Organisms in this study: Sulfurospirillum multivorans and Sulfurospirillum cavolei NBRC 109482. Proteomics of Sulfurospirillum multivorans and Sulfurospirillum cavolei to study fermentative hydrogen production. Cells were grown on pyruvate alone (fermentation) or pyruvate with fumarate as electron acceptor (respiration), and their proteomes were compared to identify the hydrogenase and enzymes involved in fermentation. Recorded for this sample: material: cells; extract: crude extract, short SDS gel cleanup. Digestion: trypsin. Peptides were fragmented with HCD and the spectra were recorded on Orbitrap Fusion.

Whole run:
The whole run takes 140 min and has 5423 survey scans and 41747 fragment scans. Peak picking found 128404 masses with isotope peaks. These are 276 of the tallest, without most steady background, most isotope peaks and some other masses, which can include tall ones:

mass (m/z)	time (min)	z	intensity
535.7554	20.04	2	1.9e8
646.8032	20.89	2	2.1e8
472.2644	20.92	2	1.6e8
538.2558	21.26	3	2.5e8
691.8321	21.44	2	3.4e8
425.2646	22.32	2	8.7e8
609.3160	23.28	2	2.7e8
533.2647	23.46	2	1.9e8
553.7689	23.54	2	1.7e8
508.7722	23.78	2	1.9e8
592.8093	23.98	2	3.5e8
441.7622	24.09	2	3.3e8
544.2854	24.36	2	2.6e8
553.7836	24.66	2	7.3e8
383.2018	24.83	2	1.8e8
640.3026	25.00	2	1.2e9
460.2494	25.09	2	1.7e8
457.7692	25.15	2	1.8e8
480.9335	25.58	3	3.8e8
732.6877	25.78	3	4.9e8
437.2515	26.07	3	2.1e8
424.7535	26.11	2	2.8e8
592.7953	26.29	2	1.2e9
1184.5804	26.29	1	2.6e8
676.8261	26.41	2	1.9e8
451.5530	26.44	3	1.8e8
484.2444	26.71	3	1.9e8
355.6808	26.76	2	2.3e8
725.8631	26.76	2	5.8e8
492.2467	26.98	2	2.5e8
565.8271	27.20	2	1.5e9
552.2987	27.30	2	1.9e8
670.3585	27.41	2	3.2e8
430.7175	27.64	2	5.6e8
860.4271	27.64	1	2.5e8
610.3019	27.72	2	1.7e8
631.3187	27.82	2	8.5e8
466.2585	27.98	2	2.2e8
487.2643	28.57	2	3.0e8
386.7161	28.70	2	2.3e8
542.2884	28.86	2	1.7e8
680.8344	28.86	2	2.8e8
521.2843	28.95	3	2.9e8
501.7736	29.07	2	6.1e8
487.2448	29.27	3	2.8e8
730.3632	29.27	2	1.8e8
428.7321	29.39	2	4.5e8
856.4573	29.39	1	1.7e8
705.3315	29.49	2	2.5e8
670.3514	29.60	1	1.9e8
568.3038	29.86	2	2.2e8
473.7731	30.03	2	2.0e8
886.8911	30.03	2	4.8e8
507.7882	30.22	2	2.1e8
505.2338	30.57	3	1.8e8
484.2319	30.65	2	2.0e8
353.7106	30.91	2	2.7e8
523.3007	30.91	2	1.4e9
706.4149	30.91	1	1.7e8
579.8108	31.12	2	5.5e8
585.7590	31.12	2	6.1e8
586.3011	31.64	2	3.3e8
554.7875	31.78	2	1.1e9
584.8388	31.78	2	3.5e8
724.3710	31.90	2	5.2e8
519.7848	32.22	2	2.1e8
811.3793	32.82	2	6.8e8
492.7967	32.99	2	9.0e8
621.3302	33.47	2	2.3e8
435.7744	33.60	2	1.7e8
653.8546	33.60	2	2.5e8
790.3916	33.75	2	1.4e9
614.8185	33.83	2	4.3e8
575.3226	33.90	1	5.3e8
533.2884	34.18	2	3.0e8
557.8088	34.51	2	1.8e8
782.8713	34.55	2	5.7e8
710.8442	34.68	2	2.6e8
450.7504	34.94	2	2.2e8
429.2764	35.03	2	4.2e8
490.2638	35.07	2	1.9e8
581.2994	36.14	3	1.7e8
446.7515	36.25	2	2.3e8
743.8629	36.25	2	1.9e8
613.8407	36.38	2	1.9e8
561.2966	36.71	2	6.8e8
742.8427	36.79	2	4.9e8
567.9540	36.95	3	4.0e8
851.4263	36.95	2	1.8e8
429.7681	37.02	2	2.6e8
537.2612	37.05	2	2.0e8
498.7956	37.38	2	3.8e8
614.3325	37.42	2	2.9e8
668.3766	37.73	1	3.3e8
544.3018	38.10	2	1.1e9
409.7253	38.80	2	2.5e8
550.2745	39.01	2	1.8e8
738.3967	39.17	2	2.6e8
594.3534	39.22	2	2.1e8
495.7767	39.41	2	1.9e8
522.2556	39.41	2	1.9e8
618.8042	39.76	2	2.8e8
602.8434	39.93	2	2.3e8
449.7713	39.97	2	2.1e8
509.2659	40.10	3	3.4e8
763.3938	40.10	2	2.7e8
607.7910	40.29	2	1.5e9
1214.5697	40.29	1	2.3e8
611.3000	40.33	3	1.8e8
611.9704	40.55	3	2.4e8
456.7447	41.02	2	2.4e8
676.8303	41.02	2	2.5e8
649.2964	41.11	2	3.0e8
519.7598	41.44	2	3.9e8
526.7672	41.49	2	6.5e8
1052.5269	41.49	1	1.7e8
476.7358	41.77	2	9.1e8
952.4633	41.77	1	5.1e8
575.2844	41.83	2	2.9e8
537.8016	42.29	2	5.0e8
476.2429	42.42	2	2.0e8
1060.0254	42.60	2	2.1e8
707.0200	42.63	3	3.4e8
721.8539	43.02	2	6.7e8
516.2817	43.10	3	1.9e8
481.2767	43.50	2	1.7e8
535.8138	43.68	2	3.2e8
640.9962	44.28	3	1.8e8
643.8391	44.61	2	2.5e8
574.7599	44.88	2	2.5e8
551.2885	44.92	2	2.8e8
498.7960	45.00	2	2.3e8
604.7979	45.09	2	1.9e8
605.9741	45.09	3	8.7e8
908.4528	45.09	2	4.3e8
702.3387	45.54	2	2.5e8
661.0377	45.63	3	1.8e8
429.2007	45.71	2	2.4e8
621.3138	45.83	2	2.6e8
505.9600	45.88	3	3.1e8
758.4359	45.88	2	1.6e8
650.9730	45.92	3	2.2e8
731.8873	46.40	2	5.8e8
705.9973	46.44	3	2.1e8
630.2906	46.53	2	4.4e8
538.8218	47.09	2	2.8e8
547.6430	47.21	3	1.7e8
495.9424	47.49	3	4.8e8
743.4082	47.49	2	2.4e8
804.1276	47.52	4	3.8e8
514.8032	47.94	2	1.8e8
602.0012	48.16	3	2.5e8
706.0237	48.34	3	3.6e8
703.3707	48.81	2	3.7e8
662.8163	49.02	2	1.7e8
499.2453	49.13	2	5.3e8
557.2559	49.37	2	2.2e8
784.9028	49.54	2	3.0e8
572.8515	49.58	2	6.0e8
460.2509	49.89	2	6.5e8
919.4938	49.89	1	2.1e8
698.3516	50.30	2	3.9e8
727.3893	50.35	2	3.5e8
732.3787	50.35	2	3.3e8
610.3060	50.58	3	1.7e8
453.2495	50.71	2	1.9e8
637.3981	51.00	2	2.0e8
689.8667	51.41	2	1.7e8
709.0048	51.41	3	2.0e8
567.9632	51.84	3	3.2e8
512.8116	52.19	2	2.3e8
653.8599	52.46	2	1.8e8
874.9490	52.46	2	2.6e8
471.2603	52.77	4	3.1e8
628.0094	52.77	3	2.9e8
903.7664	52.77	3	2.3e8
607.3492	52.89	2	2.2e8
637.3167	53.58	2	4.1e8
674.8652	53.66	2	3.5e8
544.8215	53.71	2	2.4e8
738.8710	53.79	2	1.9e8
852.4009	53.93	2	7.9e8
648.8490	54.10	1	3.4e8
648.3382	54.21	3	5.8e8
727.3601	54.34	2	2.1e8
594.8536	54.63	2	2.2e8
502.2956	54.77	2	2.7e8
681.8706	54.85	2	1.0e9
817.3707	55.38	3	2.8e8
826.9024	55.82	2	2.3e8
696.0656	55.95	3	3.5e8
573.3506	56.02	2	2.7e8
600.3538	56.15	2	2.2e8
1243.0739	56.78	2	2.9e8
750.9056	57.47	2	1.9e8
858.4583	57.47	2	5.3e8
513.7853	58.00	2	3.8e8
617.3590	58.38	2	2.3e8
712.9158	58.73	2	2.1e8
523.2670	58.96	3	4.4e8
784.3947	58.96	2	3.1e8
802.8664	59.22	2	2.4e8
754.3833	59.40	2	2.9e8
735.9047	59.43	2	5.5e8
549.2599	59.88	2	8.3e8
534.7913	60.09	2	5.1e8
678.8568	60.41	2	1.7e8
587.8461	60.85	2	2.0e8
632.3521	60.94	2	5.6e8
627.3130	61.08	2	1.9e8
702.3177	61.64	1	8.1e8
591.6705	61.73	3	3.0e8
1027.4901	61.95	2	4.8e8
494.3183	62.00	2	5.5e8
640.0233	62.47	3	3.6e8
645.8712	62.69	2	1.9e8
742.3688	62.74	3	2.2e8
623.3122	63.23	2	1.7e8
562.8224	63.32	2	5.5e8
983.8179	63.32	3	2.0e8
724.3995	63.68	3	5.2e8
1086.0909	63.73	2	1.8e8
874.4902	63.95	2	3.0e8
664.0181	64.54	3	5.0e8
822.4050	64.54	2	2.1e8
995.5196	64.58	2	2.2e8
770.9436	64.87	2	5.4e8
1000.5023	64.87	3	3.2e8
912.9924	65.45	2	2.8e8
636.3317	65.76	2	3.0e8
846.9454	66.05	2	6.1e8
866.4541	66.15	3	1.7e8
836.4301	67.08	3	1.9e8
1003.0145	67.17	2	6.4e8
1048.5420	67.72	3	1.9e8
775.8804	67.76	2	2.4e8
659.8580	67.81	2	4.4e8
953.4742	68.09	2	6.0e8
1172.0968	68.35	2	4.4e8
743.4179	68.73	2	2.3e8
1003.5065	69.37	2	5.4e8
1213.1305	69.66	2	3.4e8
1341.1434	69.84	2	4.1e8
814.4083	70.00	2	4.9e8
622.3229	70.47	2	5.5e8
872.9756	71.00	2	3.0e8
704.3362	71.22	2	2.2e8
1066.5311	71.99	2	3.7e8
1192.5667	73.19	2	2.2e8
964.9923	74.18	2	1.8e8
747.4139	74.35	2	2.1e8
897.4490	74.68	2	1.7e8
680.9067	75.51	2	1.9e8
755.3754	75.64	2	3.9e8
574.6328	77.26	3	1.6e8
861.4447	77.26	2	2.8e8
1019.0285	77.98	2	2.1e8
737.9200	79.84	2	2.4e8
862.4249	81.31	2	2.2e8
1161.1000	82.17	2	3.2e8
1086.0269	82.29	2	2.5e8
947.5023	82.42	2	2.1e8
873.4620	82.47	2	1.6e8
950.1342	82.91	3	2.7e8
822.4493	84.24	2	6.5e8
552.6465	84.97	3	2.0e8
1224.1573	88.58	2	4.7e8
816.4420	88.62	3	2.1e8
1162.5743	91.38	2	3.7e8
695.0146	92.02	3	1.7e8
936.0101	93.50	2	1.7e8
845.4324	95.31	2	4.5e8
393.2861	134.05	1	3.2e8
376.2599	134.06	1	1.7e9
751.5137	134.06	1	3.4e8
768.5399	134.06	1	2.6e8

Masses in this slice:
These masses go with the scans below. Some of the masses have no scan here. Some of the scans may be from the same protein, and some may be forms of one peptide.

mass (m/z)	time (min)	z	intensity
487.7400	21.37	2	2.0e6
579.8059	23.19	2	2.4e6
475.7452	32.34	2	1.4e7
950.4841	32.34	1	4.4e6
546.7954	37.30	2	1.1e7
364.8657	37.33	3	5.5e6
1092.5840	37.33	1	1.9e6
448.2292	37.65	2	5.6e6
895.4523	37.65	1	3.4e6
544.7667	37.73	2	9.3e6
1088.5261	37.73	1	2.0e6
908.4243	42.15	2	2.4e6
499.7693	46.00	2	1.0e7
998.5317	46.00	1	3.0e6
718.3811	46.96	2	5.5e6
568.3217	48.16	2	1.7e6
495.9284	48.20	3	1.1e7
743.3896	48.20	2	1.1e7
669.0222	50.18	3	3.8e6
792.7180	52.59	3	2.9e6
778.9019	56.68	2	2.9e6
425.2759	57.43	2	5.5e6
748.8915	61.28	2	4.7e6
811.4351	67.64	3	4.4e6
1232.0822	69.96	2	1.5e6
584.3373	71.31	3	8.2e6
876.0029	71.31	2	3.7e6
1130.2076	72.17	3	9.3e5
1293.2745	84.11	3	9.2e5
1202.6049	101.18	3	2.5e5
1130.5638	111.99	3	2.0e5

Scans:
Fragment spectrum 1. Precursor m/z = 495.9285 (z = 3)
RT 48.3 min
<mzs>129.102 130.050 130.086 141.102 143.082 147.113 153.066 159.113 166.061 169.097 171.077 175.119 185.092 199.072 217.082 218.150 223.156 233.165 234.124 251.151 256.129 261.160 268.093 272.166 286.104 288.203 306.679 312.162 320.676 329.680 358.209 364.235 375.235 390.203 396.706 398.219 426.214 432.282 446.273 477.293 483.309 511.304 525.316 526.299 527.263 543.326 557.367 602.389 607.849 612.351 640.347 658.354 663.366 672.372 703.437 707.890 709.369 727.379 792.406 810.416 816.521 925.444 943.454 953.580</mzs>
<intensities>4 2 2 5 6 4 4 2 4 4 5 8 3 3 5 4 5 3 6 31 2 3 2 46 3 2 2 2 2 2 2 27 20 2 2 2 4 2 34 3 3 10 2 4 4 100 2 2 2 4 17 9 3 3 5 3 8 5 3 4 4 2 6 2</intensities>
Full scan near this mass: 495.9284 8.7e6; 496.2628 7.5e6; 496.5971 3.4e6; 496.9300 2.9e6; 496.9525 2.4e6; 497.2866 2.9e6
What each peak is:
m/z 175.119: y1 +R
m/z 288.203: y2 +I
m/z 375.235: y3 +S
m/z 446.273: y4 +A
m/z 543.326: y5 +P
m/z 272.166: y5 2+
m/z 658.354: y6 +D
m/z 329.680: y6 2+
m/z 251.151: b2 +LH
m/z 364.235: b3 +L
m/z 511.304: b4 +F
m/z 640.347: b5 +E
m/z 320.676: b5 2+
m/z 727.379: b6 +S
m/z 943.454: b8 +TD
m/z 358.209: y3-NH3
m/z 525.316: y5-H2O
m/z 526.299: y5-NH3
m/z 709.369: b6-H2O
m/z 810.416: b7-H2O
m/z 925.444: b8-H2O
m/z 223.156: a2
m/z 483.309: a4
m/z 612.351: a5
m/z 141.102: int PA-CO
m/z 169.097: int PA
m/z 199.072: int ES-H2O
m/z 217.082: int ES
m/z 233.165: int LF-CO
m/z 256.129: int PAS
m/z 261.160: int LF
m/z 390.203: int LFE
m/z 398.219: int HLF
m/z 527.263: int HLFE
Sequences that fit: {"LHLFESTDPASIR": "confident"}
Likely also present: AAENFHITGITLAK, charge 3, m/z 495.94; its peaks: b2 143.082, y1 147.113, y2 218.150, y4 432.282, y6 602.389, y7 703.437, y8 816.521, y9 953.580

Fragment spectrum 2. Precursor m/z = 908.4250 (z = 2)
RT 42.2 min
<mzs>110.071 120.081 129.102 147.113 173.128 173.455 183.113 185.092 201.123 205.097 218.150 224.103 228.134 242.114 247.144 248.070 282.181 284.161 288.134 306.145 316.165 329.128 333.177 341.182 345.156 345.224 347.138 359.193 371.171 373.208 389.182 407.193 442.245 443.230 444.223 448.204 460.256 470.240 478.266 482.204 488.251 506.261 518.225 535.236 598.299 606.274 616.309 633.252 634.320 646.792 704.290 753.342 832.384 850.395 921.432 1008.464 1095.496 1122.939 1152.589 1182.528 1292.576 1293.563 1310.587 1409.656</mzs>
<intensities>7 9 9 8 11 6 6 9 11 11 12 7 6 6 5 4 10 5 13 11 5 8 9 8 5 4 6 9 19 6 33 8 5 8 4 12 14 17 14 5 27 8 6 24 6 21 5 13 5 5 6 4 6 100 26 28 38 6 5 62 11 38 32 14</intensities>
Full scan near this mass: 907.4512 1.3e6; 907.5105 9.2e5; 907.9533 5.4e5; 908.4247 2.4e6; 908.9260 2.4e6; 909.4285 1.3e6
What each peak is:
m/z 147.113: y1 +K
m/z 218.150: y2 +A
m/z 333.177: y3 +D
m/z 448.204: y4 +D
m/z 535.236: y5 +S
m/z 606.274: y6 +A
m/z 753.342: y7 +F
m/z 850.395: y8 +P
m/z 921.432: y9 +A
m/z 1008.464: y10 +S
m/z 1095.496: y11 +S
m/z 1182.528: y12 +S
m/z 1310.587: y13 +Q
m/z 1409.656: y14 +V
m/z 205.097: b2 +FG
m/z 306.145: b3 +T
m/z 407.193: b4 +T
m/z 506.261: b5 +V
m/z 634.320: b6 +Q
m/z 129.102: y1-H2O
m/z 201.123: y2-NH3
m/z 832.384: y8-H2O
m/z 1292.576: y13-H2O
m/z 1293.563: y13-NH3
m/z 646.792: y13-H2O 2+
m/z 288.134: b3-H2O
m/z 389.182: b4-H2O
m/z 488.251: b5-H2O
m/z 616.309: b6-H2O
m/z 478.266: a5
m/z 228.134: int VQ
m/z 316.165: int APF
m/z 359.193: int GTTV
m/z 518.225: int PFASD
m/z 633.252: int PFASDD
m/z 120.081: immonium F
Sequences that fit: {"FGTTVQSSSAPFASDDAK": "confident"}

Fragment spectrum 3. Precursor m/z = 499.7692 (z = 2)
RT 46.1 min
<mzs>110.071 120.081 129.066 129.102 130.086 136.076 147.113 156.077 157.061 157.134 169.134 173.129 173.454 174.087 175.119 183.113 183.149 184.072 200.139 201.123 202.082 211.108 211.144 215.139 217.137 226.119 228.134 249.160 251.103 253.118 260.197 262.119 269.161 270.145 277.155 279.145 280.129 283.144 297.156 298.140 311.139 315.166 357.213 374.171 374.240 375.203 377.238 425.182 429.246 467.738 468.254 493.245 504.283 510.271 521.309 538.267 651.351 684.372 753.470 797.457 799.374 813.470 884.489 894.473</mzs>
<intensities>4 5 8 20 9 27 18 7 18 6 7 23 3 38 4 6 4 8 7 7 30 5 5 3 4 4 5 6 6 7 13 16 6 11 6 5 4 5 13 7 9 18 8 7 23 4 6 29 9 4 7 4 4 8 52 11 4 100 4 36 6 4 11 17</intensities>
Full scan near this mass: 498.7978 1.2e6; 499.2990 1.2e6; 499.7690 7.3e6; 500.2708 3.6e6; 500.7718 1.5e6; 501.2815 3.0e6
What each peak is:
m/z 147.113: y1 +K
m/z 260.197: y2 +I
m/z 374.240: y3 +N
m/z 521.309: y4 +F
m/z 684.372: y5 +Y
m/z 797.457: y6 +L
m/z 884.489: y7 +S
m/z 202.082: b2 +NS
m/z 315.166: b3 +L
m/z 129.102: y1-H2O
m/z 130.086: y1-NH3
m/z 357.213: y3-NH3
m/z 504.283: y4-NH3
m/z 184.072: b2-H2O
m/z 297.156: b3-H2O
m/z 298.140: b3-NH3
m/z 174.087: a2
m/z 173.129: int SL-CO
m/z 183.113: int SL-H2O
m/z 200.139: int NI-CO
m/z 201.123: int SL
m/z 228.134: int NI
m/z 249.160: int LY-CO
m/z 262.119: int FN
m/z 277.155: int LY
m/z 283.144: int YF-CO
m/z 311.139: int YF
m/z 375.203: int FNI
m/z 425.182: int YFN
m/z 538.267: int LYFN
m/z 120.081: immonium F
m/z 136.076: immonium Y
Sequences that fit: {"NSLYFNIK": "confident"}

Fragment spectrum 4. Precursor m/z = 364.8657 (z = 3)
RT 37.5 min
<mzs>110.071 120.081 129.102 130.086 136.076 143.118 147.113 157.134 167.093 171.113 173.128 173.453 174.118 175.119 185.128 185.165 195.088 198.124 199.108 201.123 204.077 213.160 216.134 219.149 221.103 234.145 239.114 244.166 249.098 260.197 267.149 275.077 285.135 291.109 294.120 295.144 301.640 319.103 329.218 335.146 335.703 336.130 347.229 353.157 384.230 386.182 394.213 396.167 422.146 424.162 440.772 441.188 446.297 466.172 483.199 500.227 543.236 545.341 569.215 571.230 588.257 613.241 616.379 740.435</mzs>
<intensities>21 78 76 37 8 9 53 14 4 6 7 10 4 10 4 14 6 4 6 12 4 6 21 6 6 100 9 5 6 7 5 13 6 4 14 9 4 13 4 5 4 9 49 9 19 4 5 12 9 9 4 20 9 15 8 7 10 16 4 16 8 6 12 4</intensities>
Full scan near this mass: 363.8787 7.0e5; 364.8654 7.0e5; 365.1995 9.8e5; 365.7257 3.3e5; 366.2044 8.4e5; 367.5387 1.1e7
What each peak is:
m/z 147.113: y1 +K
m/z 234.145: y2 +S
m/z 347.229: y3 +I
m/z 174.118: y3 2+
m/z 446.297: y4 +V
m/z 740.435: y6 +FF
m/z 353.157: b3 +NTH
m/z 500.227: b4 +F
m/z 129.102: y1-H2O
m/z 130.086: y1-NH3
m/z 216.134: y2-H2O
m/z 329.218: y3-H2O
m/z 335.146: b3-H2O
m/z 336.130: b3-NH3
m/z 483.199: b4-NH3
m/z 173.128: int IS-CO
m/z 185.165: int VI-CO
m/z 201.123: int IS
m/z 213.160: int VI
m/z 221.103: int TH-H2O
m/z 239.114: int TH
m/z 267.149: int FF-CO
m/z 285.135: int HF
m/z 295.144: int FF
m/z 386.182: int THF
m/z 394.213: int FFV
m/z 110.071: immonium H
m/z 120.081: immonium F
Sequences that fit: {"NTHFFVISK": "confident"}

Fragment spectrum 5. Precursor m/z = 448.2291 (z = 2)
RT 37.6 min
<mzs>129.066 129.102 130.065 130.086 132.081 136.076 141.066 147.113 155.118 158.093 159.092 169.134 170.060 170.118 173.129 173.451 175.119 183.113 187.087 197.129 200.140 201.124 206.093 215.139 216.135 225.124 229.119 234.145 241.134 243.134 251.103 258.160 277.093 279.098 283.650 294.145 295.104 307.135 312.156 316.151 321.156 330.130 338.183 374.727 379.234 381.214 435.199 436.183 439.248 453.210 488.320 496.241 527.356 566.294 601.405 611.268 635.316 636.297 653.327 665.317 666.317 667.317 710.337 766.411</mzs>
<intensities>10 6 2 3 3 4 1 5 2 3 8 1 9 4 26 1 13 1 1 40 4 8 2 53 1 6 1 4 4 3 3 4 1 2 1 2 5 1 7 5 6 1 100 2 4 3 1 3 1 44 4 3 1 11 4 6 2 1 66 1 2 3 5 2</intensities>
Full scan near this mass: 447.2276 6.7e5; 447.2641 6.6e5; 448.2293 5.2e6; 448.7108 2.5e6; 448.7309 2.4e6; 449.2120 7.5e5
What each peak is:
m/z 175.119: y1 +R
m/z 338.183: y2 +Y
m/z 453.210: y3 +D
m/z 566.294: y4 +L
m/z 283.650: y4 2+
m/z 653.327: y5 +S
m/z 766.411: y6 +I
m/z 243.134: b2 +EI
m/z 158.093: y1-NH3
m/z 321.156: y2-NH3
m/z 435.199: y3-H2O
m/z 436.183: y3-NH3
m/z 635.316: y5-H2O
m/z 636.297: y5-NH3
m/z 225.124: b2-H2O
m/z 312.156: b3-H2O
m/z 215.139: a2
m/z 173.129: int IS-CO
m/z 183.113: int IS-H2O
m/z 201.124: int IS
m/z 229.119: int LD
m/z 251.103: int DY-CO
m/z 279.098: int DY
m/z 316.151: int SLD
m/z 136.076: immonium Y
Sequences that fit: {"EISLDYR": "confident"}
Likely also present: WVDDFSK, charge 2, m/z 448.71; its peaks: y1 147.113, y2 234.145, y3 381.214, y4 496.241, y5 611.268, y6 710.337

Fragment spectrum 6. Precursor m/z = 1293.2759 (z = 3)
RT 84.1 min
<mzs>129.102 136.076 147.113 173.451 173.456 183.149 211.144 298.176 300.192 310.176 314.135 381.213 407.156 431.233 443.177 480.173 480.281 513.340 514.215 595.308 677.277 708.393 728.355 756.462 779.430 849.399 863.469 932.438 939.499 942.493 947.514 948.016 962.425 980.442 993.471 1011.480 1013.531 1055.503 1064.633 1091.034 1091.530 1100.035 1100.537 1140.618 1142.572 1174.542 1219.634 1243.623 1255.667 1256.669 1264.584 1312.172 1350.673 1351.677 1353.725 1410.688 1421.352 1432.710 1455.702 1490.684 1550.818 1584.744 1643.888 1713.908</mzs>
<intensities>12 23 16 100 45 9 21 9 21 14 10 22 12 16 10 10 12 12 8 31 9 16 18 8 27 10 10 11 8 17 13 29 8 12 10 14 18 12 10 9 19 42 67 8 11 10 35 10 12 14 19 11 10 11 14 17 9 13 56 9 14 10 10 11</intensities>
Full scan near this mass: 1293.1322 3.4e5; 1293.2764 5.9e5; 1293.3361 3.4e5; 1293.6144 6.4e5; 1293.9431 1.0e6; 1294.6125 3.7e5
What each peak is:
m/z 147.113: y1 +K
m/z 310.176: y2 +Y
m/z 381.213: y3 +A
m/z 480.281: y4 +V
m/z 595.308: y5 +D
m/z 708.393: y6 +I
m/z 779.430: y7 +A
m/z 942.493: y8 +Y
m/z 1013.531: y9 +A
m/z 1142.572: y10 +E
m/z 1243.623: y11 +T
m/z 1455.702: y13 +PD
m/z 728.355: y13 2+
m/z 1584.744: y14 +E
m/z 1011.480: b10
m/z 1174.542: b11 +Y
m/z 1490.684: b14 +TQS
m/z 129.102: y1-H2O
m/z 993.471: b10-H2O
m/z 298.176: int SPI
m/z 314.135: int PDT
m/z 407.156: int NYE
m/z 443.177: int EPDT
m/z 480.173: int SDNY
m/z 514.215: int PDTEA
m/z 677.277: int PDTEAY
m/z 136.076: immonium Y
Sequences that fit: {"YGLGYGADTLYTQSPIISDNYEPDTEAYAIDVAYK picked at isotope +1": "fairly confident"}

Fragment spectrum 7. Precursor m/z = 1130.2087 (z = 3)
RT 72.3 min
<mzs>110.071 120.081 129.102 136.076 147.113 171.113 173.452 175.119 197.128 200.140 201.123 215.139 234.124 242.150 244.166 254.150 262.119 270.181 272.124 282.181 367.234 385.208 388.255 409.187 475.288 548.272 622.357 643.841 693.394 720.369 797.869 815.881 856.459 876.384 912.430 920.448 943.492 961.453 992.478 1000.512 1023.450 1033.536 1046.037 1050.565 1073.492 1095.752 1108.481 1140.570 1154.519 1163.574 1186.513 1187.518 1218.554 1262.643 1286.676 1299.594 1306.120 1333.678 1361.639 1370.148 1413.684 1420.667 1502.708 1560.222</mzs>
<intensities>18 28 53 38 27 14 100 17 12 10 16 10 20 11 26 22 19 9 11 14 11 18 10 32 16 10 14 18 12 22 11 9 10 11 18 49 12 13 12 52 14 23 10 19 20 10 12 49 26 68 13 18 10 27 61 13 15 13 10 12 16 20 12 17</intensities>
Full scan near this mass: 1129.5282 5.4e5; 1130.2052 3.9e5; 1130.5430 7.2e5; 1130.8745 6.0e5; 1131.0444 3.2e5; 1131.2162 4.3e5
What each peak is:
m/z 147.113: y1 +K
m/z 388.255: y4 +GAL
m/z 475.288: y5 +S
m/z 622.357: y6 +F
m/z 693.394: y7 +A
m/z 856.459: y8 +Y
m/z 943.492: y9 +S
m/z 1000.512: y10 +G
m/z 1163.574: y11 +Y
m/z 1262.643: y12 +V
m/z 1333.678: y13 +A
m/z 1140.570: y22 2+
m/z 1306.120: y25 2+ +TDD
m/z 1370.148: y26 2+ +Q
m/z 1420.667: y27 2+ +T
m/z 171.113: b2 +IG
m/z 270.181: b3 +V
m/z 385.208: b4 +D
m/z 548.272: b5 +Y
m/z 1108.481: b10
m/z 129.102: y1-H2O
m/z 1361.639: y26-NH3 2+
m/z 1187.518: b11-H2O
m/z 242.150: int GAL
m/z 272.124: int GVD
m/z 120.081: immonium F
m/z 136.076: immonium Y
Sequences that fit: {"IGVDYTQTDDPARGDLSYSAVYGSYAFSGALK picked at isotope +1": "confident"}

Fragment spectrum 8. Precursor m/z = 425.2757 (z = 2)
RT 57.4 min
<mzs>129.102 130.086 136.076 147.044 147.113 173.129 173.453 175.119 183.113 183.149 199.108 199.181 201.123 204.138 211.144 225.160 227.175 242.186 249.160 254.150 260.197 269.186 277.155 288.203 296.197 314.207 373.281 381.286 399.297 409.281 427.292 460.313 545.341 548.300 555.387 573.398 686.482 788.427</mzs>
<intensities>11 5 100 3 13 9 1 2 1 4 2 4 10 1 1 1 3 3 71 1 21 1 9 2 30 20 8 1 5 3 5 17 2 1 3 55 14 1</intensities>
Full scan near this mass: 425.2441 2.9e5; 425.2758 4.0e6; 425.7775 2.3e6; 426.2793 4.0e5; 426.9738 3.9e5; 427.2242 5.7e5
What each peak is:
m/z 147.113: y1 +K
m/z 260.197: y2 +L
m/z 373.281: y3 +L
m/z 460.313: y4 +S
m/z 573.398: y5 +L
m/z 686.482: y6 +I
m/z 277.155: b2 +YI
m/z 129.102: y1-H2O
m/z 130.086: y1-NH3
m/z 242.186: y2-H2O
m/z 555.387: y5-H2O
m/z 249.160: a2
m/z 173.129: int LS-CO
m/z 183.113: int LS-H2O
m/z 199.181: int IL-CO
m/z 201.123: int LS
m/z 227.175: int IL
m/z 296.197: int ILS-H2O
m/z 314.207: int ILS
m/z 427.292: int ILSL
m/z 136.076: immonium Y
Sequences that fit: {"YILSLLK": "leaning", "YLLSIIK": "doubtful"}
The sequence fits with Ile and with Leu.

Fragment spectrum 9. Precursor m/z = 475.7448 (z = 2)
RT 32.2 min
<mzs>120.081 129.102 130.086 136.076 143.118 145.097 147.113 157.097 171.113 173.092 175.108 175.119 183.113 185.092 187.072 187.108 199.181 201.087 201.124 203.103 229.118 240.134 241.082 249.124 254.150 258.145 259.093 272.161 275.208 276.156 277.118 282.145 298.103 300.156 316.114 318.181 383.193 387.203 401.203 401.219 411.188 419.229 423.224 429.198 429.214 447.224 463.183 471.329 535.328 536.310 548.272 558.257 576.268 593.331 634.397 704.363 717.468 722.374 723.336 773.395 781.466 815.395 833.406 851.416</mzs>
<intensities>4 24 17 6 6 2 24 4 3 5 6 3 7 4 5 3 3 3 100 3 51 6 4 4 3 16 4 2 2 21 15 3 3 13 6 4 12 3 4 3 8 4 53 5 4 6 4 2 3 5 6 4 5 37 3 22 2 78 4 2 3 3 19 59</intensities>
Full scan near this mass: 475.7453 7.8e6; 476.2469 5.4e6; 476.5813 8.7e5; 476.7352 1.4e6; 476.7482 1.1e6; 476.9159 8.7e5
What each peak is:
m/z 147.113: y1 +K
m/z 276.156: y2 +E
m/z 423.224: y3 +F
m/z 536.310: y4 +I
m/z 593.331: y5 +G
m/z 722.374: y6 +E
m/z 851.416: y7 +E
m/z 229.118: b2 +VE
m/z 129.102: y1-H2O
m/z 130.086: y1-NH3
m/z 258.145: y2-H2O
m/z 704.363: y6-H2O
m/z 833.406: y7-H2O
m/z 201.124: a2
m/z 143.118: int GI-CO
m/z 171.113: int GI
m/z 187.072: int EG
m/z 241.082: int EE-H2O
m/z 249.124: int FE-CO
m/z 259.093: int EE
m/z 277.118: int FE
m/z 282.145: int EGI-H2O
m/z 298.103: int EEG-H2O
m/z 300.156: int EGI
m/z 316.114: int EEG
m/z 318.181: int GIF
m/z 429.198: int EEGI
m/z 447.224: int EGIF
m/z 120.081: immonium F
Sequences that fit: {"VEEGIFEK": "confident"}

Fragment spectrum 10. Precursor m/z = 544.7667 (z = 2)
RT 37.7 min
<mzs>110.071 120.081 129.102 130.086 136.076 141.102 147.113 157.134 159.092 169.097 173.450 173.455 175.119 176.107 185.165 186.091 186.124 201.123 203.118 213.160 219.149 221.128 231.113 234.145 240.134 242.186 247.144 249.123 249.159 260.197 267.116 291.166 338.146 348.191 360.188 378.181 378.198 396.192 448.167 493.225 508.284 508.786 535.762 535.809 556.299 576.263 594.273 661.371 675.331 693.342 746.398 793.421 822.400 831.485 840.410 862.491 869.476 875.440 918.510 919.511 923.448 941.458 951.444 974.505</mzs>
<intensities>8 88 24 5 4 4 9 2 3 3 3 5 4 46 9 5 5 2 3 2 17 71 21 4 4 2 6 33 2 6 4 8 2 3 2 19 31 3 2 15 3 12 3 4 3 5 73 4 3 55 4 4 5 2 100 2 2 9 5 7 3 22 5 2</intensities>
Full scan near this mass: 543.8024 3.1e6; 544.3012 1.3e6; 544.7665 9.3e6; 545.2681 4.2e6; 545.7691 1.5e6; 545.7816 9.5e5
What each peak is:
m/z 147.113: y1 +K
m/z 234.145: y2 +S
m/z 291.166: y3 +G
m/z 378.198: y4 +S
m/z 493.225: y5 +D
m/z 594.273: y6 +T
m/z 693.342: y7 +V
m/z 840.410: y8 +F
m/z 941.458: y9 +T
m/z 249.123: b2 +FT
m/z 396.192: b3 +F
m/z 129.102: y1-H2O
m/z 130.086: y1-NH3
m/z 360.188: y4-H2O
m/z 576.263: y6-H2O
m/z 675.331: y7-H2O
m/z 822.400: y8-H2O
m/z 923.448: y9-H2O
m/z 231.113: b2-H2O
m/z 378.181: b3-H2O
m/z 221.128: a2
m/z 535.762: precursor-H2O 2+
m/z 201.123: int VT
m/z 219.149: int FV-CO
m/z 247.144: int FV
m/z 348.191: int TFV
m/z 120.081: immonium F
Sequences that fit: {"FTFVTDSGSK": "confident"}

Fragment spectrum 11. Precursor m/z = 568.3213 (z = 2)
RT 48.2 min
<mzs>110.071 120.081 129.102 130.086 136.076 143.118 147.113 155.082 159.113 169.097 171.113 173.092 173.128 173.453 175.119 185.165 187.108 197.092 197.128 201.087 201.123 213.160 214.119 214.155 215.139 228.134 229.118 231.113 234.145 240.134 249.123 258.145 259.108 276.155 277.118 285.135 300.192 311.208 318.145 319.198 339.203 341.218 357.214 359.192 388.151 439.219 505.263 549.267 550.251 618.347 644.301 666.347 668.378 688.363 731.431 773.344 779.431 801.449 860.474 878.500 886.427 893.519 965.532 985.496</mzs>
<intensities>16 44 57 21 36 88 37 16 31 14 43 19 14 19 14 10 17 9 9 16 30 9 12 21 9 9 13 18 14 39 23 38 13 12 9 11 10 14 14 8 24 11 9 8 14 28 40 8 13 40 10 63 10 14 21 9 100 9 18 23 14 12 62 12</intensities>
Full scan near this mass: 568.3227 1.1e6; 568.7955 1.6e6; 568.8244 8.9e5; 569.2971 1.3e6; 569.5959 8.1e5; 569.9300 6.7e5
What each peak is:
m/z 147.113: y1 +K
m/z 276.155: y2 +E
m/z 439.219: y3 +Y
m/z 666.347: y5 +VQ
m/z 779.431: y6 +L
m/z 878.500: y7 +V
m/z 965.532: y8 +S
m/z 171.113: b2 +GL
m/z 258.145: b3 +S
m/z 357.214: b4 +V
m/z 129.102: y1-H2O
m/z 130.086: y1-NH3
m/z 549.267: y4-H2O
m/z 550.251: y4-NH3
m/z 240.134: b3-H2O
m/z 339.203: b4-H2O
m/z 143.118: a2
m/z 159.113: int SV-CO
m/z 169.097: int SV-H2O
m/z 173.128: int LS-CO
m/z 185.165: int VL-CO
m/z 187.108: int SV
m/z 201.123: int LS
m/z 213.160: int VL
m/z 228.134: int VQ
m/z 300.192: int LSV
m/z 341.218: int LVQ
m/z 136.076: immonium Y
Sequences that fit: {"GLSVLVQYEK": "confident"}

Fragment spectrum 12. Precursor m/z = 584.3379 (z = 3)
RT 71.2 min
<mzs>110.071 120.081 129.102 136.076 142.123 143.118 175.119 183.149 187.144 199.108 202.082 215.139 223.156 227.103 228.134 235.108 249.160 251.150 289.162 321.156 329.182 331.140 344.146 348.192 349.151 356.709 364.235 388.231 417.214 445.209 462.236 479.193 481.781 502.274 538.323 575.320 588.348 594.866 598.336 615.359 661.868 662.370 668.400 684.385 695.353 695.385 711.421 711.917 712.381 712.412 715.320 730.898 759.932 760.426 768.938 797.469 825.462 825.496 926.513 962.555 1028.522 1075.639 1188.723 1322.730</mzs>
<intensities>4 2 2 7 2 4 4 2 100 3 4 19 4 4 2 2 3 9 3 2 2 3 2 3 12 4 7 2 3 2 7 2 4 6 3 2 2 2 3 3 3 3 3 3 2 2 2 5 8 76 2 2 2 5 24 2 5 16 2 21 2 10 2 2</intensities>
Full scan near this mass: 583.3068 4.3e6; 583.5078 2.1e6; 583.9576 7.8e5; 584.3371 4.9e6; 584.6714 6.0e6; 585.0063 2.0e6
What each peak is:
m/z 175.119: y1 +R
m/z 289.162: y3 +GG
m/z 388.231: y4 +V
m/z 502.274: y5 +N
m/z 615.359: y6 +L
m/z 712.412: y7 +P
m/z 356.709: y7 2+
m/z 825.496: y8 +I
m/z 962.555: y9 +H
m/z 481.781: y9 2+
m/z 1075.639: y10 +L
m/z 538.323: y10 2+
m/z 1188.723: y11 +I
m/z 594.866: y11 2+
m/z 668.400: y12 2+ +F
m/z 711.917: y13 2+ +S
m/z 768.938: y14 2+ +N
m/z 215.139: b2 +TL
m/z 329.182: b3 +N
m/z 926.513: b8
m/z 598.336: y6-NH3
m/z 695.385: y7-NH3
m/z 348.192: y7-NH3 2+
m/z 759.932: y14-H2O 2+
m/z 187.144: a2
m/z 202.082: int NS
m/z 223.156: int LH-CO
m/z 228.134: int LN
m/z 235.108: int SF
m/z 251.150: int LH
m/z 331.140: int NSF-H2O
m/z 349.151: int NSF
m/z 364.235: int ILH
m/z 462.236: int LNSF
m/z 110.071: immonium H
m/z 120.081: immonium F
Sequences that fit: {"TLNSFILHIPLNVGGR": "confident"}

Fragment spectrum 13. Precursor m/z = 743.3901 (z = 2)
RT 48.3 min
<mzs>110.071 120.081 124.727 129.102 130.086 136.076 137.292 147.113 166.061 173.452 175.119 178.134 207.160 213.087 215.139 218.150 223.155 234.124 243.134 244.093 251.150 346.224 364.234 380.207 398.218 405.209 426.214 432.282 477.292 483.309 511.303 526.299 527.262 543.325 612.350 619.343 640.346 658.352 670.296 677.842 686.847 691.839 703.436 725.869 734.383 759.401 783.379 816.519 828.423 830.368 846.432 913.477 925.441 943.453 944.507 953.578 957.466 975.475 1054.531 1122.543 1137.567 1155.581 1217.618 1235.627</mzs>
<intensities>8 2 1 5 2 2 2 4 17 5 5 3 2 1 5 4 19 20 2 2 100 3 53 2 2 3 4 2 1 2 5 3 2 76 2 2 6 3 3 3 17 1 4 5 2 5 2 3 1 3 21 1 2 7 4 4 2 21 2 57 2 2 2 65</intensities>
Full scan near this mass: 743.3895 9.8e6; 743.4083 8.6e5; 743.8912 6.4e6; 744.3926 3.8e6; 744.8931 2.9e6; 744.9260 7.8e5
The same neutral mass as scan 1, in a different charge state and at about the same time. Shared peaks include that scan's b2, b3, b4, b5, b8, y1, y5 and y6.
What each peak is:
m/z 175.119: y1 +R
m/z 543.325: y5
m/z 658.352: y6 +D
m/z 759.401: y7 +T
m/z 380.207: y7 2+
m/z 846.432: y8 +S
m/z 975.475: y9 +E
m/z 1122.543: y10 +F
m/z 1235.627: y11 +L
m/z 686.847: y12 2+ +H
m/z 251.150: b2 +LH
m/z 364.234: b3 +L
m/z 511.303: b4 +F
m/z 640.346: b5 +E
m/z 828.423: b7 +ST
m/z 943.453: b8 +D
m/z 526.299: y5-NH3
m/z 957.466: y9-H2O
m/z 1217.618: y11-H2O
m/z 677.842: y12-H2O 2+
m/z 346.224: b3-H2O
m/z 925.441: b8-H2O
m/z 223.155: a2
m/z 483.309: a4
m/z 612.350: a5
m/z 734.383: precursor-H2O 2+
m/z 213.087: int DP
m/z 398.218: int HLF
m/z 527.262: int HLFE
m/z 110.071: immonium H
m/z 120.081: immonium F
Sequences that fit: {"LHLFESTDPASIR": "confident"}
Likely also present: AAENFHITGITLAK, charge 2, m/z 743.41; its peaks: y1 147.113, y2 218.150, y4 432.282, b6 670.296, y7 703.436, b7 783.379, y8 816.519, y9 953.578, b10 1054.531, b11 1155.581

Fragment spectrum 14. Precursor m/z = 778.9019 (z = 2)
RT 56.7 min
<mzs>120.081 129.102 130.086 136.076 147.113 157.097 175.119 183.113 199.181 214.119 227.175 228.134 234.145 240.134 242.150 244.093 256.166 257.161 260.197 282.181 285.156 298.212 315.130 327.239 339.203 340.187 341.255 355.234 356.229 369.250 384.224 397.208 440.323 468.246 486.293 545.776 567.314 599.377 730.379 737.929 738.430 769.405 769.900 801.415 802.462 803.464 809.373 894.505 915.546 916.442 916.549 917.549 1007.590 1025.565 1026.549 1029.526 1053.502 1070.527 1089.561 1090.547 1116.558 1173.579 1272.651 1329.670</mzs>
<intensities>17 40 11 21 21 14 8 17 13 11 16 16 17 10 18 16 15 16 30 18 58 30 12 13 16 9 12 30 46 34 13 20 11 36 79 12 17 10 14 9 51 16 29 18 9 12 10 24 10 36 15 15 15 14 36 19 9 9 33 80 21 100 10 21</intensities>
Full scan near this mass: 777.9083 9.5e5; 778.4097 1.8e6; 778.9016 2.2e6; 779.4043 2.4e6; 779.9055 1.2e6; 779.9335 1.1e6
What each peak is:
m/z 147.113: y1 +K
m/z 234.145: y2 +S
m/z 397.208: y3 +Y
m/z 468.246: y4 +A
m/z 567.314: y5 +V
m/z 730.379: y6 +Y
m/z 801.415: y7 +A
m/z 916.442: y8 +D
m/z 1029.526: y9 +I
m/z 1116.558: y10 +S
m/z 1173.579: y11 +G
m/z 1272.651: y12 +V
m/z 1329.670: y13 +G
m/z 228.134: b3 +AGV
m/z 285.156: b4 +G
m/z 384.224: b5 +V
m/z 1089.561: b12
m/z 129.102: y1-H2O
m/z 130.086: y1-NH3
m/z 257.161: a4
m/z 356.229: a5
m/z 769.900: precursor-H2O 2+
m/z 214.119: int GVG
m/z 256.166: int VGV
m/z 136.076: immonium Y
Sequences that fit: {"AGVGVGSIDAYVAYSK": "confident"}

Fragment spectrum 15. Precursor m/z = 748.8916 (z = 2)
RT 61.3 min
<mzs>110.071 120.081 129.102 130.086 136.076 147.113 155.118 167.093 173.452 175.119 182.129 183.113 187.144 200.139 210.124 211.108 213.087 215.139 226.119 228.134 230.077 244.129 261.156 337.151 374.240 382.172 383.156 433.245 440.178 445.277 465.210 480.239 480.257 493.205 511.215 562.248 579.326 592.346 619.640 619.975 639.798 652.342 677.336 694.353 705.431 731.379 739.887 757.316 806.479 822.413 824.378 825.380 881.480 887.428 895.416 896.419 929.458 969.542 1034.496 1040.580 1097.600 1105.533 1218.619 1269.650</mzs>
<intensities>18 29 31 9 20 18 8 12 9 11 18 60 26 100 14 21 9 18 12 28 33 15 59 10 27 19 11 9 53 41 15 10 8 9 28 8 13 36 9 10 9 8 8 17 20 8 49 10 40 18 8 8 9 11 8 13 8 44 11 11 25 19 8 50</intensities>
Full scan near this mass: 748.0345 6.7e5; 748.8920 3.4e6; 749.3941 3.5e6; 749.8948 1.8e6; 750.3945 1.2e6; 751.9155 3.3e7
What each peak is:
m/z 147.113: y1 +K
m/z 261.156: y2 +N
m/z 374.240: y3 +I
m/z 445.277: y4 +A
m/z 592.346: y5 +F
m/z 705.431: y6 +L
m/z 806.479: y7 +T
m/z 969.542: y8 +Y
m/z 1040.580: y9 +A
m/z 1097.600: y10 +G
m/z 1269.650: y12 +GD
m/z 228.134: b2 +QV
m/z 129.102: y1-H2O
m/z 130.086: y1-NH3
m/z 244.129: y2-NH3
m/z 210.124: b2-H2O
m/z 211.108: b2-NH3
m/z 382.172: b4-H2O
m/z 383.156: b4-NH3
m/z 440.178: b5-NH3
m/z 511.215: b6-NH3
m/z 887.428: b9-H2O
m/z 1034.496: b10-H2O
m/z 1105.533: b11-H2O
m/z 1218.619: b12-H2O
m/z 200.139: a2
m/z 739.887: precursor-H2O 2+
m/z 187.144: int TL-CO
m/z 215.139: int TL
m/z 230.077: int GDG
m/z 433.245: int TLFA
m/z 120.081: immonium F
m/z 136.076: immonium Y
Sequences that fit: {"QVGDGAYTLFAINK": "confident"}

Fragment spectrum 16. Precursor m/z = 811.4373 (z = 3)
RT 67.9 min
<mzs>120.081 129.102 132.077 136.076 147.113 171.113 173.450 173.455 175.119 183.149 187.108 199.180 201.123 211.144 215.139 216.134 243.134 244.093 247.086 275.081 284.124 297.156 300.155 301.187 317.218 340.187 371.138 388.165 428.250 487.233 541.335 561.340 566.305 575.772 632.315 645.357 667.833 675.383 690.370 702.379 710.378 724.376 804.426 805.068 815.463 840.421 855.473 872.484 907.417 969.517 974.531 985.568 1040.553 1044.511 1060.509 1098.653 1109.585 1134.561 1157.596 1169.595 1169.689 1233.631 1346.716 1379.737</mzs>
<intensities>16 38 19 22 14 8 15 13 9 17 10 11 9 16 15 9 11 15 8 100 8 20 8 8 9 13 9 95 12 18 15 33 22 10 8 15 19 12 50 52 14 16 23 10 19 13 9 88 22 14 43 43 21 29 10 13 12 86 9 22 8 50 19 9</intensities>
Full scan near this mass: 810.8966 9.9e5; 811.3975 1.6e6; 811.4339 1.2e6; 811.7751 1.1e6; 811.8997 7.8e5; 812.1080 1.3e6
What each peak is:
m/z 147.113: y1 +K
m/z 301.187: y3 +GP
m/z 645.357: y7
m/z 702.379: y8 +G
m/z 815.463: y9 +I
m/z 872.484: y10 +G
m/z 985.568: y11 +I
m/z 1098.653: y12 +I
m/z 1169.689: y13 +A
m/z 216.134: b2 +SK
m/z 907.417: b8
m/z 575.772: b10 2+ +KD
m/z 632.315: b11 2+ +I
m/z 667.833: b12 2+ +A
m/z 724.376: b13 2+ +I
m/z 129.102: y1-H2O
m/z 300.155: int DAI
m/z 428.250: int DAIK
m/z 136.076: immonium Y
Sequences that fit: {"SKNDYDAIKDIAIIGIGGSSLGPK": "confident"}

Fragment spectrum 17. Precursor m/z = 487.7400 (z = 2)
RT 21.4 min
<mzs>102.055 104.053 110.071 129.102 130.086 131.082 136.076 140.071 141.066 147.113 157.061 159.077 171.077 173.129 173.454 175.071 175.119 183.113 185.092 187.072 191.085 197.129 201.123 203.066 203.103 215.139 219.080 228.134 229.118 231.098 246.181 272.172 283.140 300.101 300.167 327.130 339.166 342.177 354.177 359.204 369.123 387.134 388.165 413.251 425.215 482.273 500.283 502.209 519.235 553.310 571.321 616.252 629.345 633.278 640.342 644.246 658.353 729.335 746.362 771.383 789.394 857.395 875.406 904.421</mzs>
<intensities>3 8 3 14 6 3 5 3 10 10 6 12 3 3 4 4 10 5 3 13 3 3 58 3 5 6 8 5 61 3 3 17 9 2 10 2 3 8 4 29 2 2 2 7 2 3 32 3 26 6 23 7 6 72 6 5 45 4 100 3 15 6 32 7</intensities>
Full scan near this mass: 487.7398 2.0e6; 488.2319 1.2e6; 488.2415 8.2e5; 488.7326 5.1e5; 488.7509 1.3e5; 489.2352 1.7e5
What each peak is:
m/z 175.119: y1 +R
m/z 359.204: y3 +PS
m/z 519.235: y4 +C(+57.02)
m/z 633.278: y5 +N
m/z 746.362: y6 +I
m/z 875.406: y7 +E
m/z 229.118: b2 +VE
m/z 342.177: y3-NH3
m/z 502.209: y4-NH3
m/z 616.252: y5-NH3
m/z 729.335: y6-NH3
m/z 857.395: y7-H2O
m/z 201.123: a2
m/z 185.092: int PS
m/z 228.134: int IN
m/z 388.165: int INC(+57.02)
m/z 102.055: immonium E
Sequences that fit: {"VEINC(+57.02)PSR": "confident"}

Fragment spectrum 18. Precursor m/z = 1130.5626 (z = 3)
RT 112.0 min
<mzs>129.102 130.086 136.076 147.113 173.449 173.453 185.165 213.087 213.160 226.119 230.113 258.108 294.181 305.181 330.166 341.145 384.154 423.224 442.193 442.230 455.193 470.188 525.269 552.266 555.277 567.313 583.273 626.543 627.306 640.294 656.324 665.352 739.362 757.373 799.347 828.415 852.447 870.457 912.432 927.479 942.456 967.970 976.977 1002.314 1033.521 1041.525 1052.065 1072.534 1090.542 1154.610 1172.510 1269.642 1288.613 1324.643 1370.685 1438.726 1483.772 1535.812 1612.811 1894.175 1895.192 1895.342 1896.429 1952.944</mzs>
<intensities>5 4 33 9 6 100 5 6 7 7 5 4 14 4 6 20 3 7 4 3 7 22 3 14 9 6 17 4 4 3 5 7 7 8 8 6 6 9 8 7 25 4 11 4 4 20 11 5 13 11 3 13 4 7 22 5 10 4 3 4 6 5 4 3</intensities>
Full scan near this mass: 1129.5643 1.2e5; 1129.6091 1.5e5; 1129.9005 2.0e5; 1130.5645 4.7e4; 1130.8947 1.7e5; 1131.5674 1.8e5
What each peak is:
m/z 147.113: y1 +K
m/z 294.181: y2 +F
m/z 423.224: y3 +E
m/z 552.266: y4 +E
m/z 665.352: y5 +L
m/z 828.415: y6 +Y
m/z 942.456: y7 +N
m/z 1041.525: y8 +V
m/z 1154.610: y9 +L
m/z 1269.642: y10 +D
m/z 1370.685: y11 +T
m/z 1483.772: y12 +I
m/z 1612.811: y13 +E
m/z 1952.944: y16 +PDQ
m/z 976.977: y16 2+
m/z 1033.521: y17 2+ +L
m/z 213.160: b2 +IV
m/z 656.324: b6
m/z 757.373: b7 +T
m/z 870.457: b8 +I
m/z 927.479: b9 +G
m/z 1090.542: b10 +Y
m/z 1324.643: b12 +YA
m/z 129.102: y1-H2O
m/z 130.086: y1-NH3
m/z 967.970: y16-H2O 2+
m/z 739.362: b7-H2O
m/z 852.447: b8-H2O
m/z 1072.534: b10-H2O
m/z 185.165: a2
m/z 213.087: int PD
m/z 230.113: int EQ-CO
m/z 258.108: int EQ
m/z 330.166: int DTI
m/z 341.145: int PDQ
m/z 384.154: int GYY
m/z 442.230: int DLVN
m/z 455.193: int GYYA
m/z 470.188: int PDQE
m/z 583.273: int PDQEI
m/z 136.076: immonium Y
Sequences that fit: {"IVAEQDTIGYYALPDQEITDLVNYLEEFK": "confident"}

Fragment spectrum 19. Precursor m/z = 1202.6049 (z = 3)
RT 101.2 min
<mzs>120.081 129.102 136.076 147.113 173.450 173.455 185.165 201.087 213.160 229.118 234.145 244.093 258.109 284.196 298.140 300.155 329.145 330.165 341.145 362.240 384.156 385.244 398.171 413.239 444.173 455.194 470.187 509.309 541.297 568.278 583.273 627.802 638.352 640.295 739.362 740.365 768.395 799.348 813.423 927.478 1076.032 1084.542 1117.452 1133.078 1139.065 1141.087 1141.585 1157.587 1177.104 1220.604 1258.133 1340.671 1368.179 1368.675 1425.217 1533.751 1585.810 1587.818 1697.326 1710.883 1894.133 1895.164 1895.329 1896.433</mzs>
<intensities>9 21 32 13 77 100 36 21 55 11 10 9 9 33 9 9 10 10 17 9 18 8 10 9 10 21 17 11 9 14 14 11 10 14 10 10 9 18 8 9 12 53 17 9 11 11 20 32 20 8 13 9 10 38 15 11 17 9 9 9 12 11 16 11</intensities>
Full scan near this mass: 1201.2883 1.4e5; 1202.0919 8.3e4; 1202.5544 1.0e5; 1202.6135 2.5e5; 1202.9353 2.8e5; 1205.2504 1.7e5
What each peak is:
m/z 147.113: y1 +K
m/z 234.145: y2 +S
m/z 362.240: y3 +K
m/z 509.309: y4 +F
m/z 638.352: y5 +E
m/z 1157.587: y9
m/z 1585.810: y13
m/z 1084.542: y18 2+
m/z 1141.087: y19 2+ +L
m/z 1258.133: y21 2+ +YA
m/z 1368.179: y23 2+ +GY
m/z 213.160: b2 +IV
m/z 284.196: b3 +A
m/z 413.239: b4 +E
m/z 541.297: b5 +Q
m/z 927.478: b9
m/z 129.102: y1-H2O
m/z 1076.032: y18-NH3 2+
m/z 739.362: b7-H2O
m/z 185.165: a2
m/z 385.244: a4
m/z 300.155: int VAE
m/z 329.145: int AEQ
m/z 330.165: int DTI
m/z 341.145: int PDQ
m/z 384.156: int GYY
m/z 398.171: int YYA
m/z 444.173: int AEQD
m/z 455.194: int GYYA
m/z 470.187: int PDQE
m/z 583.273: int PDQEI
m/z 120.081: immonium F
m/z 136.076: immonium Y
m/z 740.365: b7-H2O isotope
m/z 1141.585: y19 2+ isotope
m/z 1368.675: y23 2+ isotope
Sequences that fit: {"IVAEQDTIGYYALPDQEITDLVNYLEEFKSK picked at isotope +1": "confident"}

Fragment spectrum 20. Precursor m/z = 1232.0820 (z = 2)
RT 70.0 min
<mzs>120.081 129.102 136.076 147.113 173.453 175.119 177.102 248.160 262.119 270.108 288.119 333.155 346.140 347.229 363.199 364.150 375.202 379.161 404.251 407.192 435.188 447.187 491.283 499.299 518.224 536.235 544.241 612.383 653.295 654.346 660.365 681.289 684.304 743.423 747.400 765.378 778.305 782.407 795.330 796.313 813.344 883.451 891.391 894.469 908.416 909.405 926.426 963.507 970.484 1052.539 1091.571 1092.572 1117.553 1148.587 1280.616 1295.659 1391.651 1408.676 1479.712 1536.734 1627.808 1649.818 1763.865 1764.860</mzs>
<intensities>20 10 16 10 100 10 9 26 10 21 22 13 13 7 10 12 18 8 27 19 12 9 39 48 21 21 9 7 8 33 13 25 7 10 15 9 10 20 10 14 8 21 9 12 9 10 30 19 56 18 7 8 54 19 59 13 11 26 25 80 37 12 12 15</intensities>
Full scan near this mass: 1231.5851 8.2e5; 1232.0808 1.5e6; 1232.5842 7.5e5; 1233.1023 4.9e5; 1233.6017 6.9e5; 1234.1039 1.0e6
What each peak is:
m/z 147.113: y1 +K
m/z 248.160: y2 +T
m/z 347.229: y3 +V
m/z 404.251: y4 +G
m/z 491.283: y5 +S
m/z 654.346: y6 +Y
m/z 782.407: y7 +Q
m/z 883.451: y8 +T
m/z 970.484: y9 +S
m/z 1117.553: y10 +F
m/z 1280.616: y11 +Y
m/z 1408.676: y12 +Q
m/z 1479.712: y13 +A
m/z 1536.734: y14 +G
m/z 1649.818: y15 +L
m/z 1763.865: y16 +N
m/z 288.119: b3 +ATD
m/z 435.188: b4 +F
m/z 536.235: b5 +T
m/z 813.344: b7 +YN
m/z 926.426: b8 +L
m/z 129.102: y1-H2O
m/z 765.378: y7-NH3
m/z 1391.651: y12-NH3
m/z 270.108: b3-H2O
m/z 518.224: b5-H2O
m/z 681.289: b6-H2O
m/z 795.330: b7-H2O
m/z 796.313: b7-NH3
m/z 908.416: b8-H2O
m/z 909.405: b8-NH3
m/z 407.192: a4
m/z 346.140: int TDF-H2O
m/z 364.150: int TDF
m/z 379.161: int TYN
m/z 120.081: immonium F
m/z 136.076: immonium Y
m/z 1764.860: y16 isotope
Sequences that fit: {"ATDFTYNLGAQYFSTQYSGVTK picked at isotope +1": "confident"}

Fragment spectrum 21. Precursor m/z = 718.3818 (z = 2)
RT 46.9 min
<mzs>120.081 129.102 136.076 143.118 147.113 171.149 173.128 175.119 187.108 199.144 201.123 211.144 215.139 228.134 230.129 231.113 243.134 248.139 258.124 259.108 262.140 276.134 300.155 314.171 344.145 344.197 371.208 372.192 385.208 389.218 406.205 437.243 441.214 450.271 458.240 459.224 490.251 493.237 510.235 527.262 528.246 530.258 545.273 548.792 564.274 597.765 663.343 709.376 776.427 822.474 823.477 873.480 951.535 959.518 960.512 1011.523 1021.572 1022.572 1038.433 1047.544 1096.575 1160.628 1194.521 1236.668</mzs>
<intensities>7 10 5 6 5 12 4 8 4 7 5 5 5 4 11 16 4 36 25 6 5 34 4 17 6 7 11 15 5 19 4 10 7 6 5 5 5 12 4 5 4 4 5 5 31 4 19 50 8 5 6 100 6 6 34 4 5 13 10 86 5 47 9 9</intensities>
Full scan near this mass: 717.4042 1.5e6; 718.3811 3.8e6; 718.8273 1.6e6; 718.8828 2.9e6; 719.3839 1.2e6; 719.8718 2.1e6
What each peak is:
m/z 175.119: y1 +R
m/z 406.205: y4 +SGS
m/z 493.237: y5 +S
m/z 564.274: y6 +A
m/z 663.343: y7 +V
m/z 776.427: y8 +L
m/z 873.480: y9 +P
m/z 437.243: y9 2+
m/z 960.512: y10 +S
m/z 1047.544: y11 +S
m/z 1160.628: y12 +I
m/z 276.134: b2 +QF
m/z 389.218: b3 +I
m/z 258.124: b2-H2O
m/z 259.108: b2-NH3
m/z 371.208: b3-H2O
m/z 372.192: b3-NH3
m/z 458.240: b4-H2O
m/z 459.224: b4-NH3
m/z 545.273: b5-H2O
m/z 248.139: a2
m/z 709.376: precursor-H2O 2+
m/z 173.128: int IS-CO
m/z 201.123: int IS
m/z 211.144: int PL
m/z 385.208: int ISSP
m/z 120.081: immonium F
Sequences that fit: {"QFISSPLVASSGSR": "confident"}

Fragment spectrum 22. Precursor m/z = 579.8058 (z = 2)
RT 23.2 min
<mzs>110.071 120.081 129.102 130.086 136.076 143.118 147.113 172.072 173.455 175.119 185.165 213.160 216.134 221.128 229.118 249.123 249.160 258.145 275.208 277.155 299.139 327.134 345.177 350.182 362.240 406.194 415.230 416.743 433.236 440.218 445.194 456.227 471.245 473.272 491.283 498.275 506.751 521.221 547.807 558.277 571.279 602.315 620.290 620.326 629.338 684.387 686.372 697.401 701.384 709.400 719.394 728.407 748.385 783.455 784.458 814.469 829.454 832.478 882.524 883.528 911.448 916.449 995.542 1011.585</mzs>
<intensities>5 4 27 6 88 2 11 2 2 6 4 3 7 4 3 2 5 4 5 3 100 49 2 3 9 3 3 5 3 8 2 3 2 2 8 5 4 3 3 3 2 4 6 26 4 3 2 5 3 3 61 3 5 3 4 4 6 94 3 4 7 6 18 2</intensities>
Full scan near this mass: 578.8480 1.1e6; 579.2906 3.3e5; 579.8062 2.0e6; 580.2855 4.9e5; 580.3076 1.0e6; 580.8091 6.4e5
What each peak is:
m/z 147.113: y1 +K
m/z 275.208: y2 +K
m/z 362.240: y3 +S
m/z 491.283: y4 +E
m/z 620.326: y5 +E
m/z 719.394: y6 +V
m/z 832.478: y7 +I
m/z 416.743: y7 2+
m/z 995.542: y8 +Y
m/z 498.275: y8 2+
m/z 327.134: b2 +YY
m/z 440.218: b3 +I
m/z 506.751: b8 2+
m/z 129.102: y1-H2O
m/z 130.086: y1-NH3
m/z 473.272: y4-H2O
m/z 602.315: y5-H2O
m/z 701.384: y6-H2O
m/z 814.469: y7-H2O
m/z 299.139: a2
m/z 185.165: int IV-CO
m/z 213.160: int IV
m/z 216.134: int SK
m/z 229.118: int VE
m/z 249.160: int YI-CO
m/z 277.155: int YI
m/z 345.177: int ESK
m/z 445.194: int VEES
m/z 471.245: int IVEE
m/z 136.076: immonium Y
Sequences that fit: {"YYIVEESKK": "confident"}
Likely also present: FTYKVDGSDK, charge 2, m/z 580.29; its peaks: b2 249.123, y4 406.194, y5 521.221, y6 620.290, y7 748.385, y8 911.448

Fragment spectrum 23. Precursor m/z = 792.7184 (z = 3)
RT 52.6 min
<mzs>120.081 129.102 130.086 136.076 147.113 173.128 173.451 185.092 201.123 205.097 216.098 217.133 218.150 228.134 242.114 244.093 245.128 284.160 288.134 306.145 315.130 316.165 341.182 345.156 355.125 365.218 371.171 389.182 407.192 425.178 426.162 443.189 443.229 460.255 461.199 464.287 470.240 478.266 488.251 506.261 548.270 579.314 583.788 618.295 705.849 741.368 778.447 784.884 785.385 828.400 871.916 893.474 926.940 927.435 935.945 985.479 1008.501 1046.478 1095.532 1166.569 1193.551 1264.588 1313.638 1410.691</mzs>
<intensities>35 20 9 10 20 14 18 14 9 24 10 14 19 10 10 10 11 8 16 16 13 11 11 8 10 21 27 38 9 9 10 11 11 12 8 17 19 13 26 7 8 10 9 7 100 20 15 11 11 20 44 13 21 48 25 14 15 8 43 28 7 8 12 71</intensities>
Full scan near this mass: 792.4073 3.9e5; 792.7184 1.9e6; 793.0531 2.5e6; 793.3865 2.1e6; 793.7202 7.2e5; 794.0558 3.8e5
Against scan 2, this peptide measures about 560.30 Da heavier. The peaks in common include scan 2's b2, b3, b4, b5, y1 and y2. Moved by the same mass: scan 2's y3 to 893.474 (y8 here), y4 to 1008.501 (y9 here), y5 to 1095.532 (y10 here), y6 to 1166.569 (y11 here), y7 to 1313.638 (y12 here).
What each peak is:
m/z 147.113: y1 +K
m/z 218.150: y2 +A
m/z 365.218: y3 +F
m/z 464.287: y4 +V
m/z 579.314: y5 +D
m/z 778.447: y7 +AK
m/z 893.474: y8 +D
m/z 1008.501: y9 +D
m/z 1095.532: y10 +S
m/z 548.270: y10 2+
m/z 1166.569: y11 +A
m/z 583.788: y11 2+
m/z 1313.638: y12 +F
m/z 1410.691: y13 +P
m/z 705.849: y13 2+
m/z 741.368: y14 2+ +A
m/z 784.884: y15 2+ +S
m/z 828.400: y16 2+ +S
m/z 871.916: y17 2+ +S
m/z 935.945: y18 2+ +Q
m/z 985.479: y19 2+ +V
m/z 205.097: b2 +FG
m/z 306.145: b3 +T
m/z 407.192: b4 +T
m/z 506.261: b5 +V
m/z 129.102: y1-H2O
m/z 130.086: y1-NH3
m/z 201.123: y2-NH3
m/z 926.940: y18-H2O 2+
m/z 927.435: y18-NH3 2+
m/z 288.134: b3-H2O
m/z 389.182: b4-H2O
m/z 488.251: b5-H2O
m/z 1046.478: b11-NH3
m/z 1193.551: b12-NH3
m/z 1264.588: b13-NH3
m/z 478.266: a5
m/z 216.098: int QS
m/z 217.133: int PF-CO
m/z 228.134: int VQ
m/z 245.128: int PF
m/z 316.165: int APF
m/z 120.081: immonium F
m/z 785.385: y15 2+ isotope
Sequences that fit: {"FGTTVQSSSAPFASDDAKDVFAK": "confident"}

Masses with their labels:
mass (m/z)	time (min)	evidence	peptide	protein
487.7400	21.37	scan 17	VEINC(+57.02)PSR	Uncharacterized protein (A0AA86AJR3)
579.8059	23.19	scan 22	YYIVEESKK	Uncharacterized protein (A0AA86AJR3)
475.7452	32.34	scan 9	VEEGIFEK	pgi
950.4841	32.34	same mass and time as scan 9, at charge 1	VEEGIFEK	pgi
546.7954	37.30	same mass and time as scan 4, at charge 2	NTHFFVISK	pgi
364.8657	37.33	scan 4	NTHFFVISK	pgi
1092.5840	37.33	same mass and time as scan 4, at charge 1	NTHFFVISK	pgi
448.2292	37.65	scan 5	EISLDYR	pgi
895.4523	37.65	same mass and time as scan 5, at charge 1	EISLDYR	pgi
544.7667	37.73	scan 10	FTFVTDSGSK	pgi
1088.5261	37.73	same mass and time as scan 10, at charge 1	FTFVTDSGSK	pgi
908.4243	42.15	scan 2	FGTTVQSSSAPFASDDAK	Outer membrane porin (A0AA86DYS2)
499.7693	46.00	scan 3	NSLYFNIK	pgi
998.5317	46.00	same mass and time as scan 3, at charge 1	NSLYFNIK	pgi
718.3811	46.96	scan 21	QFISSPLVASSGSR	Outer membrane porin (A0AA86DYS2)
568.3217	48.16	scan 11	GLSVLVQYEK	Outer membrane porin (A0AA86DYS2)
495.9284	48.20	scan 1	LHLFESTDPASIR	pgi
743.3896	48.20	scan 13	LHLFESTDPASIR	pgi
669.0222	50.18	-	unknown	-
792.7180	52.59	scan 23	FGTTVQSSSAPFASDDAKDVFAK	Outer membrane porin (A0AA86DYS2)
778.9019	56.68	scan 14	AGVGVGSIDAYVAYSK	Outer membrane porin (A0AA86DYS2)
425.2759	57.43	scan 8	YILSLLK (I or L uncertain)	pgi
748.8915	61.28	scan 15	QVGDGAYTLFAINK	Outer membrane porin (A0AA86DYS2)
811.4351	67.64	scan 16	SKNDYDAIKDIAIIGIGGSSLGPK	pgi
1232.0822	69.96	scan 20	ATDFTYNLGAQYFSTQYSGVTK picked at isotope +1	Outer membrane porin (A0AA86DYS2)
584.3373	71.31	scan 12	TLNSFILHIPLNVGGR	pgi
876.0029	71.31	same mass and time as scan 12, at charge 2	TLNSFILHIPLNVGGR	pgi
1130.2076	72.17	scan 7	IGVDYTQTDDPARGDLSYSAVYGSYAFSGALK picked at isotope +1	Outer membrane porin (A0AA86DYS2)
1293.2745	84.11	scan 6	YGLGYGADTLYTQSPIISDNYEPDTEAYAIDVAYK picked at isotope +1	Outer membrane porin (A0AA86DYS2)
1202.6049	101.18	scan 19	IVAEQDTIGYYALPDQEITDLVNYLEEFKSK picked at isotope +1	pgi
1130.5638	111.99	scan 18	IVAEQDTIGYYALPDQEITDLVNYLEEFK	pgi

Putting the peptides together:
- Scans 1, 3, 4, 5, 8, 9, 10, 12, 13, 16, 18 and 19: 11 peptides of Glucose-6-phosphate isomerase (pgi, A0AA86ALY4). These scans cover residues 3-71, 87-99, 109-117, 130-136, 139-155 and 162-177 of its 421 residues.
- Scans 2, 6, 7, 11, 14, 15, 20, 21 and 23: 9 peptides of Outer membrane porin (SMUL_2351, A0AA86DYS2). These scans cover residues 81-103, 131-144, 193-206, 242-263, 272-287, 296-330 and 337-378 of its 396 residues.
- Scans 17 and 22: 2 peptides of Uncharacterized protein (SMUL_0448, A0AA86AJR3). These scans cover residues 40-48 and 69-76 of its 117 residues.